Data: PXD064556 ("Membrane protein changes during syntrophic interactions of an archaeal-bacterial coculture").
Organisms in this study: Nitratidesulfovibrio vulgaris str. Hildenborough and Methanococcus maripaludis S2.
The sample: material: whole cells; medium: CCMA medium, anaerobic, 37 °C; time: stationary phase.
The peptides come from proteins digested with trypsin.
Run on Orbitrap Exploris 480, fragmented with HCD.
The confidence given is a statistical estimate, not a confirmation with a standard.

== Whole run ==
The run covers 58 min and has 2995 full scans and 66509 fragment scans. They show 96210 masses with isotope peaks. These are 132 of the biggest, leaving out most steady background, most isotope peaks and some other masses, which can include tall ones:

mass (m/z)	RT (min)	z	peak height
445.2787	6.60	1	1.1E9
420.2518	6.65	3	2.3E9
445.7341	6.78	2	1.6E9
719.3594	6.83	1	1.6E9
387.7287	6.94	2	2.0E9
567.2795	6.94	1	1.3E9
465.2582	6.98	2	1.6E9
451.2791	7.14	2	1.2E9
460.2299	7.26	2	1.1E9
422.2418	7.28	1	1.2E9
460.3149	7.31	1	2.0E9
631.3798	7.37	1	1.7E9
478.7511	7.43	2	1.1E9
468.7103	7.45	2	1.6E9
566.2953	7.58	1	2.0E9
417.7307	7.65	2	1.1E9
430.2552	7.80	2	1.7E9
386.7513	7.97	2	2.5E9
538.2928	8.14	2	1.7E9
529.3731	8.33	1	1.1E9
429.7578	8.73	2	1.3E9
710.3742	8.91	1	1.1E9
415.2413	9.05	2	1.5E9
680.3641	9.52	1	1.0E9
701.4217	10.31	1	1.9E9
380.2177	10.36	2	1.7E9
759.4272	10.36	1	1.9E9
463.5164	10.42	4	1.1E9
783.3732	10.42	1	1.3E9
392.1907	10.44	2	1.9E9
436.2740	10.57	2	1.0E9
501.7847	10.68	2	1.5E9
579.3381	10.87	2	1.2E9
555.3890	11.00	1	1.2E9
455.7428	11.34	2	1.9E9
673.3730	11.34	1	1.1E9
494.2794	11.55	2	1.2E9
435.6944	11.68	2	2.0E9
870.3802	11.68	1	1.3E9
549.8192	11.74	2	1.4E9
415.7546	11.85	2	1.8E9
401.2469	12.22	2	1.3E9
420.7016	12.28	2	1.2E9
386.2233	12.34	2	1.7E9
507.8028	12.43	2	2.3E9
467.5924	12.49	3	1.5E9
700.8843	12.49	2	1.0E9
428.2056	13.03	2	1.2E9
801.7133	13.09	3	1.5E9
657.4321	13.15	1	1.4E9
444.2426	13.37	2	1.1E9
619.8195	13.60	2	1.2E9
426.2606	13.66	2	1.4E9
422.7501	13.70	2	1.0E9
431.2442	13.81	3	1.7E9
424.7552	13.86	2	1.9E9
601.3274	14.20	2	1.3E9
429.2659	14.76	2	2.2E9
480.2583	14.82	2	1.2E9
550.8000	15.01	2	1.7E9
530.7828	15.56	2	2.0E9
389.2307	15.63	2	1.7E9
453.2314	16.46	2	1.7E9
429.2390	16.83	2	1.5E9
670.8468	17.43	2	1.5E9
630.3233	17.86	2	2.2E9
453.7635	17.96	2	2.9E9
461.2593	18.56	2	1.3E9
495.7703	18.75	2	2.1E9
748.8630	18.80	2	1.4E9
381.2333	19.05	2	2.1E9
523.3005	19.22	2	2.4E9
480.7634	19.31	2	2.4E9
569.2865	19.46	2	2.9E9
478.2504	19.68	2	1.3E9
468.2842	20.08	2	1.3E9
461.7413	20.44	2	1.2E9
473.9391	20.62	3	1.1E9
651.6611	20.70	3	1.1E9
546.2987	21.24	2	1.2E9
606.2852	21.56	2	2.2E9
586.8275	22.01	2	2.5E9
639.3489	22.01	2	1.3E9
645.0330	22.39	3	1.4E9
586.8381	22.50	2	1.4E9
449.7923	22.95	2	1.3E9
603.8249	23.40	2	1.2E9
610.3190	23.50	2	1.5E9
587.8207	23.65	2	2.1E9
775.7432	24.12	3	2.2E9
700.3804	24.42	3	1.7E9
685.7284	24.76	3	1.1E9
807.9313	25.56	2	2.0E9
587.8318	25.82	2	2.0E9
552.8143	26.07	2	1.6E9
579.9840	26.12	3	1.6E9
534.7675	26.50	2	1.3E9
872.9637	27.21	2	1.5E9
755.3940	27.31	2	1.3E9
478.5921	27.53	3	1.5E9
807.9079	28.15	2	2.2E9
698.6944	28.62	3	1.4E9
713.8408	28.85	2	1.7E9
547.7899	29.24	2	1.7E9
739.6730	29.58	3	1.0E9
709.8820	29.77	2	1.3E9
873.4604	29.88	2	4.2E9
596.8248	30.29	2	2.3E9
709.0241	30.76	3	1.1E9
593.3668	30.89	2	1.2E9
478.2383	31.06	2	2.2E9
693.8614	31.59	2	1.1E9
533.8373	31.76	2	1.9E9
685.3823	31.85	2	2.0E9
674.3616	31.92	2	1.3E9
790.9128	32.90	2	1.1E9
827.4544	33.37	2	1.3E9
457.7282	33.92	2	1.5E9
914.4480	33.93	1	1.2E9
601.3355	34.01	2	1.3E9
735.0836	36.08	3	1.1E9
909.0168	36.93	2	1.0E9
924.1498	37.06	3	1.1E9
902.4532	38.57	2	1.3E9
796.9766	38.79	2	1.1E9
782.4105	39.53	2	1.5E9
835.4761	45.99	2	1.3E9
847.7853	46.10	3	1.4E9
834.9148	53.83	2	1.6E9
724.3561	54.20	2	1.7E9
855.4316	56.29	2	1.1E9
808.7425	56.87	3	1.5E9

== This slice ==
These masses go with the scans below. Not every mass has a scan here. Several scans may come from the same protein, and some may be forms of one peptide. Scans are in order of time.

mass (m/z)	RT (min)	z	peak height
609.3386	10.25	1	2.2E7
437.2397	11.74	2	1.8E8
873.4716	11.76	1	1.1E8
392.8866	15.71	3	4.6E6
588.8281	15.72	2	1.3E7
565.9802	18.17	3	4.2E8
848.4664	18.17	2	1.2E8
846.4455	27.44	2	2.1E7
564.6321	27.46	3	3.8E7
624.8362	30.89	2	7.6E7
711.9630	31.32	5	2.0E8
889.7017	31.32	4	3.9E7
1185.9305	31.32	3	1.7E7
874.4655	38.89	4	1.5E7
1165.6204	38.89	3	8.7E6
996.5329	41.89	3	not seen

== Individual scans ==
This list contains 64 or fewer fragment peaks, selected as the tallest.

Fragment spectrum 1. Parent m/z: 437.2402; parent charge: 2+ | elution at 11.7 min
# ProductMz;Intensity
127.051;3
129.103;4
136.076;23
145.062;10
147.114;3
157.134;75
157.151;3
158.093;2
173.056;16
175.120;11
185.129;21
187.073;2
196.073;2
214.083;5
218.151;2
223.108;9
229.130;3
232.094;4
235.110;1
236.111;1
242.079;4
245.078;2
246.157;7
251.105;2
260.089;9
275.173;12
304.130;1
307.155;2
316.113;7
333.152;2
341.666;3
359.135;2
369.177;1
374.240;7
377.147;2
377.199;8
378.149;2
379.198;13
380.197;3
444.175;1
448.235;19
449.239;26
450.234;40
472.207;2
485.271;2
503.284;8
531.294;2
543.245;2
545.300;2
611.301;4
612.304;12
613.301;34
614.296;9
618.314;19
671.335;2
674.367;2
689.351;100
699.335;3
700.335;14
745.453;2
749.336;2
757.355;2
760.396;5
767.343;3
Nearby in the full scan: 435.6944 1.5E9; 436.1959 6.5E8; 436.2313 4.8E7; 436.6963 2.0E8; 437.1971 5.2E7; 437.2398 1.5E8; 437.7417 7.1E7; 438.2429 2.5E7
Ion assignments: 147.114 is y(1) | 218.151 is y(2) | 275.173 is y(3) | 374.240 is y(4) | 503.284 is y(5) | 618.314 is y(6) | 689.351 is y(7) | 185.129 is b(2) | 129.103 is y(1)-H2O | 485.271 is y(5)-H2O | 671.335 is y(7)-H2O | 157.134 is a(2) | 187.073 is internal-AD | 245.078 is internal-DE | 316.113 is internal-ADE
Peptide call: AIADEVGAK (near certain)
Likely co-fragmented peptide: DGSYAMAR (2+, m/z 435.69): 173.056 is b(2) | 175.120 is y(1) | 246.157 is y(2) | 260.089 is b(3) | 377.199 is y(3) | 448.235 is y(4) | 611.301 is y(5)

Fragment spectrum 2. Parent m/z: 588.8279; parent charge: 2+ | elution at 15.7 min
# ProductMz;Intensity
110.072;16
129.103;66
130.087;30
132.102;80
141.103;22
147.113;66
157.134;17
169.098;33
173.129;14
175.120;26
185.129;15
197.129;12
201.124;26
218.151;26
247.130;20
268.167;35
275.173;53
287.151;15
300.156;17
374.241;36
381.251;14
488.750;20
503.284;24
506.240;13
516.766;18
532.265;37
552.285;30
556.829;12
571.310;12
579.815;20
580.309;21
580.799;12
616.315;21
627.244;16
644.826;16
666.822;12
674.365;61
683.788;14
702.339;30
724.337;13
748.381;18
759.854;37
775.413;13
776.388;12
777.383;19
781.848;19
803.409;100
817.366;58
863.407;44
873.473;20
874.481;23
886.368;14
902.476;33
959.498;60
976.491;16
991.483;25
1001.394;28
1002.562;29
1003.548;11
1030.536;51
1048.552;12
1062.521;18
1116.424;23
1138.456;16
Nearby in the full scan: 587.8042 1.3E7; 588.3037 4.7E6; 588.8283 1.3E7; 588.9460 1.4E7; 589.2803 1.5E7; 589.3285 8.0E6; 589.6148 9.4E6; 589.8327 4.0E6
Against scan 1, this peptide measures about 303.18 Da heavier. The peaks in common include scan 1's y(1), y(2), y(3), y(4) and y(5).
Ion assignments: 147.113 is y(1) | 218.151 is y(2) | 275.173 is y(3) | 374.241 is y(4) | 503.284 is y(5) | 873.473 is y(9) | 674.365 is b(6) | 803.409 is b(7) | 902.476 is b(8) | 959.498 is b(9) | 1030.536 is b(10) | 129.103 is y(1)-H2O | 130.087 is y(1)-NH3 | 201.124 is y(2)-NH3 | 287.151 is b(2)-NH3 | 775.413 is a(7) | 874.481 is a(8) | 579.815 is p-H2O++ | 580.309 is p-NH3++ | 300.156 is internal-IAD
Peptide call: FRAIADEVGAK (near certain)

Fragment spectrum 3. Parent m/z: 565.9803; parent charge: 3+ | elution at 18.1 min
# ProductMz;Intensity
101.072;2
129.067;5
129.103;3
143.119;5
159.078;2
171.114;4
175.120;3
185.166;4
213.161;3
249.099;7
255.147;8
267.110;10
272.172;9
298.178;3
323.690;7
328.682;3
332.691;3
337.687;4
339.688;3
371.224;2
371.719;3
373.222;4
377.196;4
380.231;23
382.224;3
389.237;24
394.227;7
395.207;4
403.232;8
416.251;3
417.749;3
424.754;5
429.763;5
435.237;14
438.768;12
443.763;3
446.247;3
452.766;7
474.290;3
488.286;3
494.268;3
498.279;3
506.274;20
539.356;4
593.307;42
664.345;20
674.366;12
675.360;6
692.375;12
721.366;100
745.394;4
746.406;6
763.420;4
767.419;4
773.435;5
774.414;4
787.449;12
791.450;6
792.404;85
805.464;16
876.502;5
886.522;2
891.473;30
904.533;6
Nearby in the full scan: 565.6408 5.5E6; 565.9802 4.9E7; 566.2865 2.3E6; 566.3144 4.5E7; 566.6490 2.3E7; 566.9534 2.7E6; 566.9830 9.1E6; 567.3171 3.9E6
Ion assignments: 175.120 is y(1) | 272.172 is y(2) | 435.237 is y(3) | 506.274 is y(4) | 593.307 is y(5) | 664.345 is y(6) | 721.366 is y(7) | 792.404 is y(8) | 891.473 is y(9) | 267.110 is b(2) | 395.207 is b(3) | 692.375 is b(6) | 805.464 is b(7) | 403.232 is b(7)++ | 904.533 is b(8) | 452.766 is b(8)++ | 488.286 is b(9)++ | 255.147 is y(2)-NH3 | 494.268 is y(10)-NH3++ | 249.099 is b(2)-H2O | 377.196 is b(3)-H2O | 674.366 is b(6)-H2O | 337.687 is b(6)-H2O++ | 787.449 is b(7)-H2O | 394.227 is b(7)-H2O++ | 886.522 is b(8)-H2O | 443.763 is b(8)-H2O++ | 101.072 is internal-AG-CO | 129.067 is internal-AG | 143.119 is internal-VA-CO | 159.078 is internal-AS | 171.114 is internal-VA | 185.166 is internal-IV-CO | 213.161 is internal-IV | 298.178 is internal-PSL
Peptide call: EHKPSLIVAGASAYPR (near certain)

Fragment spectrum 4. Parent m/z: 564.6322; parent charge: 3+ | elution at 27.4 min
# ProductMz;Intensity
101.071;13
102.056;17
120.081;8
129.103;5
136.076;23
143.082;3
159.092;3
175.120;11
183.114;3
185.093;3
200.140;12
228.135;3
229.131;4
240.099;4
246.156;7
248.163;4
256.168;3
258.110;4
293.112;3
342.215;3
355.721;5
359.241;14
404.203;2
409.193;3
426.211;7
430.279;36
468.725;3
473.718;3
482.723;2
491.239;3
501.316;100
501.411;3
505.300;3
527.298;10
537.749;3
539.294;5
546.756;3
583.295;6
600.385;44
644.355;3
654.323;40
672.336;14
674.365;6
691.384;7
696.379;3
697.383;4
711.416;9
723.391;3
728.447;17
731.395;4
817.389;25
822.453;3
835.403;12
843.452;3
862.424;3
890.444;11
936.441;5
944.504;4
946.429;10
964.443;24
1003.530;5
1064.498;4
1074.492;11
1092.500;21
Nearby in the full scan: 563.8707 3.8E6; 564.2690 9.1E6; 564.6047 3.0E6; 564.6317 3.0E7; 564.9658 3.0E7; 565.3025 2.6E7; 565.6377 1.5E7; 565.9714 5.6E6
Ion assignments: 175.120 is y(1) | 246.156 is y(2) | 359.241 is y(3) | 430.279 is y(4) | 501.316 is y(5) | 600.385 is y(6) | 728.447 is y(7) | 731.395 is y(13)++ | 672.336 is b(6) | 835.403 is b(7) | 964.443 is b(8) | 482.723 is b(8)++ | 1092.500 is b(9) | 546.756 is b(9)++ | 229.131 is y(2)-NH3 | 342.215 is y(3)-NH3 | 711.416 is y(7)-NH3 | 1003.530 is y(9)-NH3 | 426.211 is b(4)-H2O | 539.294 is b(5)-H2O | 654.323 is b(6)-H2O | 817.389 is b(7)-H2O | 409.193 is b(7)-H2O++ | 946.429 is b(8)-H2O | 473.718 is b(8)-H2O++ | 1074.492 is b(9)-H2O | 537.749 is b(9)-H2O++ | 102.056 is a(1) | 936.441 is a(8) | 1064.498 is a(9) | 143.082 is internal-AA | 240.099 is internal-EQ-H2O | 256.168 is internal-AAL | 258.110 is internal-EQ | 293.112 is internal-YE | 101.071 is imm(Q) | 136.076 is imm(Y)
Peptide call: ETGRIDYEQVAALAR (near certain)
Likely co-fragmented peptide: NLGMDSETFIAEHAR (3+, m/z 564.27): 228.135 is b(2) | 583.295 is y(5) | 696.379 is y(6) | 843.452 is y(7) | 944.504 is y(8)

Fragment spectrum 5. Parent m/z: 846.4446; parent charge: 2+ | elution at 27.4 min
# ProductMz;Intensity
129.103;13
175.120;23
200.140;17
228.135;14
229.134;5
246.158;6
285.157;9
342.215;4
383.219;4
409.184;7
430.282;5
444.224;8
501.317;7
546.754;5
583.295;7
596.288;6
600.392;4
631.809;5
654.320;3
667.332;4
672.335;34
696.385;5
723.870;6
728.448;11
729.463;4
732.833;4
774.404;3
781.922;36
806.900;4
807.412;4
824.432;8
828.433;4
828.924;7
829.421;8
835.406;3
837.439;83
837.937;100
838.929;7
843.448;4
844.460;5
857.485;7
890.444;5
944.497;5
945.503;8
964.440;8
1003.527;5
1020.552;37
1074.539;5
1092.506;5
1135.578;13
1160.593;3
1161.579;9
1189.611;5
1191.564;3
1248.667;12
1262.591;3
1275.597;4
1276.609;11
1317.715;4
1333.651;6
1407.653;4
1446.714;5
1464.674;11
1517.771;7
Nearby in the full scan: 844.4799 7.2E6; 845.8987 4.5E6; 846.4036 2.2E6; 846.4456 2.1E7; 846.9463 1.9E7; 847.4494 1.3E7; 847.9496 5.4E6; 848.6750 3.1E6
The same neutral mass as scan 4, in a different charge state and at about the same time. Recurring here: scan 4's b(9), b(9)++, y(1), y(2), y(4), y(5), y(6) and y(7).
Ion assignments: 175.120 is y(1) | 246.158 is y(2) | 430.282 is y(4) | 501.317 is y(5) | 600.392 is y(6) | 728.448 is y(7) | 857.485 is y(8) | 1020.552 is y(9) | 1135.578 is y(10) | 1248.667 is y(11) | 781.922 is y(14)++ | 444.224 is b(4) | 672.335 is b(6) | 835.406 is b(7) | 964.440 is b(8) | 1092.506 is b(9) | 546.754 is b(9)++ | 1191.564 is b(10) | 596.288 is b(10)++ | 1262.591 is b(11) | 631.809 is b(11)++ | 1333.651 is b(12) | 667.332 is b(12)++ | 1446.714 is b(13) | 723.870 is b(13)++ | 1517.771 is b(14) | 229.134 is y(2)-NH3 | 342.215 is y(3)-NH3 | 1003.527 is y(9)-NH3 | 654.320 is b(6)-H2O | 837.439 is p-H2O++ | 837.937 is p-NH3++
Peptide call: ETGRIDYEQVAALAR (near certain)
Likely co-fragmented peptide: NLGMDSETFIAEHAR (2+, m/z 845.90): 228.135 is b(2) | 285.157 is b(3) | 383.219 is y(3) | 583.295 is y(5) | 696.385 is y(6) | 843.448 is y(7) | 944.497 is y(8) | 1275.597 is y(11)

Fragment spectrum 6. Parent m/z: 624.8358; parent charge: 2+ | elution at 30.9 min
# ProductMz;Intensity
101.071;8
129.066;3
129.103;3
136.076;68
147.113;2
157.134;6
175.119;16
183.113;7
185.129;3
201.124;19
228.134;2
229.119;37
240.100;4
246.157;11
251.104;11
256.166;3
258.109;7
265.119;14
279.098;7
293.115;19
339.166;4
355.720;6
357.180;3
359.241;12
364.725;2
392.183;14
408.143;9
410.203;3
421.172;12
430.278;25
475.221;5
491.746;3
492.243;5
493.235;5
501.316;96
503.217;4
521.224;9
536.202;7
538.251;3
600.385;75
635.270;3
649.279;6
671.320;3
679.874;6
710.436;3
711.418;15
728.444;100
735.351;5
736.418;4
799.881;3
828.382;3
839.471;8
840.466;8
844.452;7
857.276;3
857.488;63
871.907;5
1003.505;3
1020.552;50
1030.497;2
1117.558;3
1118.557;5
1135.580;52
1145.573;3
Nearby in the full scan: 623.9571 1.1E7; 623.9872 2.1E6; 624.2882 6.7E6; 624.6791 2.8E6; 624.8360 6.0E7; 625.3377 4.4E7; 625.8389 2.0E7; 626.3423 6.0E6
Compared with scan 5, this peptide measures about 443.22 Da lighter. Shared peaks include scan 5's y(2), y(4), y(5), y(6), y(7), y(8), y(9) and y(10). Moved by the same mass: scan 5's b(6) to 229.119 (b(2) here), b(7) to 392.183 (b(3) here), b(8) to 521.224 (b(4) here), b(9) to 649.279 (b(5) here), b(13) to 1003.505 (b(9) here).
Ion assignments: 175.119 is y(1) | 246.157 is y(2) | 359.241 is y(3) | 430.278 is y(4) | 501.316 is y(5) | 600.385 is y(6) | 728.444 is y(7) | 364.725 is y(7)++ | 857.488 is y(8) | 1020.552 is y(9) | 1135.580 is y(10) | 229.119 is b(2) | 392.183 is b(3) | 521.224 is b(4) | 649.279 is b(5) | 1003.505 is b(9) | 711.418 is y(7)-NH3 | 839.471 is y(8)-H2O | 840.466 is y(8)-NH3 | 1117.558 is y(10)-H2O | 1118.557 is y(10)-NH3 | 503.217 is b(4)-H2O | 201.124 is a(2) | 157.134 is internal-AL-CO | 185.129 is internal-AL | 228.134 is internal-QV | 240.100 is internal-EQ-H2O | 251.104 is internal-DY-CO | 256.166 is internal-AAL | 258.109 is internal-EQ | 265.119 is internal-YE-CO | 279.098 is internal-DY | 293.115 is internal-YE | 339.166 is internal-EQV-H2O | 357.180 is internal-EQV | 408.143 is internal-DYE | 421.172 is internal-YEQ | 536.202 is internal-DYEQ | 101.071 is imm(Q) | 136.076 is imm(Y)
Peptide call: IDYEQVAALAR (near certain)

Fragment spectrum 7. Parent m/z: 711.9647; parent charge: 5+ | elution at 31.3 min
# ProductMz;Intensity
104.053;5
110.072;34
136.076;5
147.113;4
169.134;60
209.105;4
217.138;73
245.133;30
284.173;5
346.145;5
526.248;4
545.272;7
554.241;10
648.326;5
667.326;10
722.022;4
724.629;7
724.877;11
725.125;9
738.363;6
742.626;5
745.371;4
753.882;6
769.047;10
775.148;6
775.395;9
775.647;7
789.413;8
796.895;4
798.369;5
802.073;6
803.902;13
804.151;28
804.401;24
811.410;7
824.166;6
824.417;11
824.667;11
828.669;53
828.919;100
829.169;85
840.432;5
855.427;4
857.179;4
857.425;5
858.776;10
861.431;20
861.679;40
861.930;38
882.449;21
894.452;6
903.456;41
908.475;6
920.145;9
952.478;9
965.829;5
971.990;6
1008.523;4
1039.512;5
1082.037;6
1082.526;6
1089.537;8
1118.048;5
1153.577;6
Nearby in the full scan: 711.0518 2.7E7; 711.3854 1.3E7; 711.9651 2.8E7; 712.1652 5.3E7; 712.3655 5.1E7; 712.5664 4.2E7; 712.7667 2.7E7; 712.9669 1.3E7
Ion assignments: 147.113 is y(1) | 284.173 is y(2) | 789.413 is y(7) | 952.478 is y(8) | 1089.537 is y(9) | 545.272 is y(9)++ | 811.410 is y(14)++ | 903.456 is y(16)++ | 971.990 is y(17)++ | 648.326 is y(17)+++ | 1082.037 is y(19)++ | 745.371 is y(20)+++ | 769.047 is y(21)+++ | 802.073 is y(22)+++ | 858.776 is y(24)+++ | 882.449 is y(25)+++ | 920.145 is y(26)+++ | 965.829 is y(27)+++ | 245.133 is b(2) | 798.369 is b(7) | 1039.512 is b(10) | 753.882 is y(13)-H2O++ | 894.452 is y(16)-H2O++ | 217.138 is a(2) | 346.145 is internal-MVD | 104.053 is imm(M) | 110.072 is imm(H) | 136.076 is imm(Y)
Peptide call: LMVDMAHIAGLVAAGYHPSPVQHAHYTTTTTHK (near certain)

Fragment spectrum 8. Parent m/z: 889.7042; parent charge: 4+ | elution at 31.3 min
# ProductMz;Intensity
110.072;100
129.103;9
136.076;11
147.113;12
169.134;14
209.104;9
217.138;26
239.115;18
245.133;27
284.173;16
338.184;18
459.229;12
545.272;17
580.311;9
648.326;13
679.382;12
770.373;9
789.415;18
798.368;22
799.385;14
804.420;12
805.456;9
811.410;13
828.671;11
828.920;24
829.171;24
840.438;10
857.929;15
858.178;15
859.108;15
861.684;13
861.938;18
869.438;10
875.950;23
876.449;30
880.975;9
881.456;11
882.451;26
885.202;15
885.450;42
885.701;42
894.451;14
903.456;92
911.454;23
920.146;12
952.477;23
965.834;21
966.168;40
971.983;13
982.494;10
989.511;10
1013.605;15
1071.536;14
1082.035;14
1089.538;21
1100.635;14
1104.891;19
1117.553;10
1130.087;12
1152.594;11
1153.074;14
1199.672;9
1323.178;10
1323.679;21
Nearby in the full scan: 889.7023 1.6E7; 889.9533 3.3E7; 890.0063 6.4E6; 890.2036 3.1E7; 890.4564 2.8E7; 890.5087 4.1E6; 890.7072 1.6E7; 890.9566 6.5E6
Same neutral mass as scan 7, at another charge and at about the same time. Recurring here: scan 7's y(14)++, y(16)++, y(17)++, y(17)+++, y(19)++, y(25)+++, y(26)+++ and y(27)+++.
Ion assignments: 147.113 is y(1) | 284.173 is y(2) | 789.415 is y(7) | 952.477 is y(8) | 1089.538 is y(9) | 545.272 is y(9)++ | 811.410 is y(14)++ | 903.456 is y(16)++ | 971.983 is y(17)++ | 648.326 is y(17)+++ | 1082.035 is y(19)++ | 1117.553 is y(20)++ | 1153.074 is y(21)++ | 1323.178 is y(25)++ | 882.451 is y(25)+++ | 920.146 is y(26)+++ | 965.834 is y(27)+++ | 989.511 is y(28)+++ | 1071.536 is y(30)+++ | 828.671 is y(31)++++ | 245.133 is b(2) | 459.229 is b(4) | 798.368 is b(7) | 911.454 is b(8) | 982.494 is b(9) | 1152.594 is b(11) | 875.950 is b(17)++ | 1130.087 is b(22)++ | 129.103 is y(1)-H2O | 894.451 is y(16)-H2O++ | 217.138 is a(2) | 770.373 is a(7) | 885.202 is p-H2O++++ | 885.450 is p-NH3++++ | 209.104 is internal-AH | 110.072 is imm(H) | 136.076 is imm(Y) | 828.920 is y(31)++++ iso1 | 829.171 is y(31)++++ iso2 | 876.449 is b(17)++ iso1 | 885.701 is p-NH3++++ iso1 | 966.168 is y(27)+++ iso1 | 1323.679 is y(25)++ iso1
Peptide call: LMVDMAHIAGLVAAGYHPSPVQHAHYTTTTTHK (near certain)
Likely co-fragmented peptide: THVIEVSPGGLLTITGGK (2+, m/z 890.01): 239.115 is b(2) | 338.184 is b(3) | 580.311 is b(5) | 679.382 is b(6) | 1013.605 is y(11) | 1100.635 is y(12)

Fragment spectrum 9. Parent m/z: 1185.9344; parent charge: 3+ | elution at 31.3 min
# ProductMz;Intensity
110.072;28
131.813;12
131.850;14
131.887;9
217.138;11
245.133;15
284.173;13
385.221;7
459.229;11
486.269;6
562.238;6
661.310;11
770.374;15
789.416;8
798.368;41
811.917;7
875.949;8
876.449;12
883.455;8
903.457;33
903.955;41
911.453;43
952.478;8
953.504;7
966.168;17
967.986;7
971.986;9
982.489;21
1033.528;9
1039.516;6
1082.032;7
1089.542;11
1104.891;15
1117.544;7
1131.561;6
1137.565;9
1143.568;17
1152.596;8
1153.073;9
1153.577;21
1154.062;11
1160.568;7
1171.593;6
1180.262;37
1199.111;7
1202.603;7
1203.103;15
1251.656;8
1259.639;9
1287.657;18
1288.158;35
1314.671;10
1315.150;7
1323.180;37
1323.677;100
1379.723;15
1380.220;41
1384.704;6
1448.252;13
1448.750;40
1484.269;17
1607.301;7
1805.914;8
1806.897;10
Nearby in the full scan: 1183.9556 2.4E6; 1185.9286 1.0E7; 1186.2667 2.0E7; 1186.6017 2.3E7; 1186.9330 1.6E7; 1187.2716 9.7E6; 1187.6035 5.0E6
The same neutral mass as scan 7, at another charge and at about the same time. Recurring here: that scan's b(10), y(2), y(7), y(8), y(9), y(16)++, y(17)++ and y(19)++.
Ion assignments: 284.173 is y(2) | 385.221 is y(3) | 486.269 is y(4) | 789.416 is y(7) | 952.478 is y(8) | 1089.542 is y(9) | 1160.568 is y(10) | 1805.914 is y(16) | 903.457 is y(16)++ | 971.986 is y(17)++ | 1082.032 is y(19)++ | 1117.544 is y(20)++ | 1153.073 is y(21)++ | 1202.603 is y(22)++ | 1287.657 is y(24)++ | 1323.180 is y(25)++ | 1379.723 is y(26)++ | 1448.252 is y(27)++ | 245.133 is b(2) | 459.229 is b(4) | 661.310 is b(6) | 798.368 is b(7) | 911.453 is b(8) | 982.489 is b(9) | 1039.516 is b(10) | 1152.596 is b(11) | 1251.656 is b(12) | 875.949 is b(17)++ | 967.986 is b(19)++ | 1143.568 is y(10)-NH3 | 1314.671 is y(25)-NH3++ | 217.138 is a(2) | 770.374 is a(7) | 883.455 is a(8) | 1180.262 is p-NH3+++ | 110.072 is imm(H) | 876.449 is b(17)++ iso1 | 903.955 is y(16)++ iso1 | 1153.577 is y(21)++ iso1 | 1203.103 is y(22)++ iso1 | 1288.158 is y(24)++ iso1 | 1323.677 is y(25)++ iso1 | 1380.220 is y(26)++ iso1 | 1448.750 is y(27)++ iso1
Peptide call: LMVDMAHIAGLVAAGYHPSPVQHAHYTTTTTHK (near certain)

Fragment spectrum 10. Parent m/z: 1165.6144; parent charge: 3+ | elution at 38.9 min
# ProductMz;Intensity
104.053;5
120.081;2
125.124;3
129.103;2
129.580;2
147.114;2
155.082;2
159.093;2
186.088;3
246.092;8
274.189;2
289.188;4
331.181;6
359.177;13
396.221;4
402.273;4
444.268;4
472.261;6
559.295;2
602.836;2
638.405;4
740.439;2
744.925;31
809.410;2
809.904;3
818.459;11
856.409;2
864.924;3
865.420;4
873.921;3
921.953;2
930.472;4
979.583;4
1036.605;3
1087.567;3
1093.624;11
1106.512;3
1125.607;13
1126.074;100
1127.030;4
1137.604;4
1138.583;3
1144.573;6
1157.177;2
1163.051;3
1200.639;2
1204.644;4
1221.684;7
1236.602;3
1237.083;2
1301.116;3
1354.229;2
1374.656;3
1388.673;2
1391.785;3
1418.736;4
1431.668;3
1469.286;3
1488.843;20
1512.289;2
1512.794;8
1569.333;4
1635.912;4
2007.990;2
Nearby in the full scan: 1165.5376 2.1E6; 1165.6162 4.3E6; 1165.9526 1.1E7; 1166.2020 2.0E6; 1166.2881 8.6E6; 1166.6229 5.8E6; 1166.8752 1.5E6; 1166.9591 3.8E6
Ion assignments: 147.114 is y(1) | 289.188 is y(3) | 402.273 is y(4) | 638.405 is y(6) | 979.583 is y(9) | 1036.605 is y(10) | 1093.624 is y(11) | 1221.684 is y(12) | 1391.785 is y(14) | 1488.843 is y(15) | 744.925 is y(15)++ | 1635.912 is y(16) | 818.459 is y(16)++ | 1512.289 is y(29)++ | 246.092 is b(3) | 359.177 is b(4) | 472.261 is b(5) | 559.295 is b(6) | 873.921 is b(17)++ | 930.472 is b(18)++ | 129.103 is y(1)-H2O | 602.836 is y(12)-NH3++ | 864.924 is b(17)-H2O++ | 921.953 is b(18)-NH3++ | 331.181 is a(4) | 444.268 is a(5) | 155.082 is internal-PG | 186.088 is internal-QG | 104.053 is imm(M) | 120.081 is imm(F) | 865.420 is b(17)-H2O++ iso1
Peptide call: GGMILSTEDNGKTLNSQIFPGIQGGPLMHVIAAK (near certain)

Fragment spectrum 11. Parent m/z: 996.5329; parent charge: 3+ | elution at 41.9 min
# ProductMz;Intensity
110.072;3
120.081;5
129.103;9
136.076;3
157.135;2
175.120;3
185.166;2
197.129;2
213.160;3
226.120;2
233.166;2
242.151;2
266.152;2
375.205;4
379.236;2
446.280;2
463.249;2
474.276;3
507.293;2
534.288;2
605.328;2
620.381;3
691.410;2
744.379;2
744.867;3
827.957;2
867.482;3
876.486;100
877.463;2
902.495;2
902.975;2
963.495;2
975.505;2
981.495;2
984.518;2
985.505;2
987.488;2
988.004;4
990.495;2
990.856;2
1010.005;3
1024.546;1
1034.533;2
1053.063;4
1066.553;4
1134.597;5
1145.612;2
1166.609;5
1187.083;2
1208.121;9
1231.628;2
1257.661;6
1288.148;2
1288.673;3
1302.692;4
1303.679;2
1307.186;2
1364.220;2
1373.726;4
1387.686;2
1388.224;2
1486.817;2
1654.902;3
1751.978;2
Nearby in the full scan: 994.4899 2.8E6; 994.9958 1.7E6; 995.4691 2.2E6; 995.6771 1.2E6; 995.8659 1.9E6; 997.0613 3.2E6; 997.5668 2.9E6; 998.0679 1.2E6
Ion assignments: 175.120 is y(1) | 1024.546 is y(18)++ | 1053.063 is y(19)++ | 1134.597 is y(20)++ | 1208.121 is y(21)++ | 1257.661 is y(22)++ | 1307.186 is y(23)++ | 1364.220 is y(24)++ | 375.205 is b(3) | 474.276 is b(4) | 984.518 is b(17)++ | 1231.628 is y(11)-NH3 | 975.505 is b(17)-H2O++ | 233.166 is a(2) | 446.280 is a(4) | 990.856 is p-NH3+++ | 120.081 is imm(F) | 136.076 is imm(Y)
Peptide call: LFNVVFYGVEKETGRIDYEQVAALAR (very likely)
Likely co-fragmented peptide: GAIPPALAGEDVLALAATGTGK (2+, m/z 997.06): 242.151 is b(3) | 507.293 is b(6) | 534.288 is y(6) | 605.328 is y(7) | 620.381 is b(7) | 1302.692 is y(14) | 1486.817 is y(16) | 1654.902 is y(18)

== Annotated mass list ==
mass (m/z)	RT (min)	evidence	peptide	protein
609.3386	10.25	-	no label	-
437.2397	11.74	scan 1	AIADEVGAK	glyA
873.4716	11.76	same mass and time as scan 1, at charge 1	AIADEVGAK	glyA
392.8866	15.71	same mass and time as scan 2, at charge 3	FRAIADEVGAK	glyA
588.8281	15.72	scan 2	FRAIADEVGAK	glyA
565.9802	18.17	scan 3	EHKPSLIVAGASAYPR	glyA
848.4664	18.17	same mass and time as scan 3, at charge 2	EHKPSLIVAGASAYPR	glyA
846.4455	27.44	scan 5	ETGRIDYEQVAALAR	glyA
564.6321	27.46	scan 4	ETGRIDYEQVAALAR	glyA
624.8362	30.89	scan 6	IDYEQVAALAR	glyA
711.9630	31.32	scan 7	LMVDMAHIAGLVAAGYHPSPVQHAHYTTTTTHK	glyA
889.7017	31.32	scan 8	LMVDMAHIAGLVAAGYHPSPVQHAHYTTTTTHK	glyA
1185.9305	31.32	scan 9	LMVDMAHIAGLVAAGYHPSPVQHAHYTTTTTHK	glyA
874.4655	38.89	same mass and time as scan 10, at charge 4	GGMILSTEDNGKTLNSQIFPGIQGGPLMHVIAAK	glyA
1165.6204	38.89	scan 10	GGMILSTEDNGKTLNSQIFPGIQGGPLMHVIAAK	glyA
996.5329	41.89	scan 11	LFNVVFYGVEKETGRIDYEQVAALAR	glyA

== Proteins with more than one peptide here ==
- Scans 1, 2, 3, 4, 5, 6, 7, 8, 9, 10 and 11: 8 peptides of Serine hydroxymethyltransferase (glyA, Q72CT0, Nitratidesulfovibrio vulgaris). These scans cover residues 135-176, 183-226 and 233-266 of its 412 residues.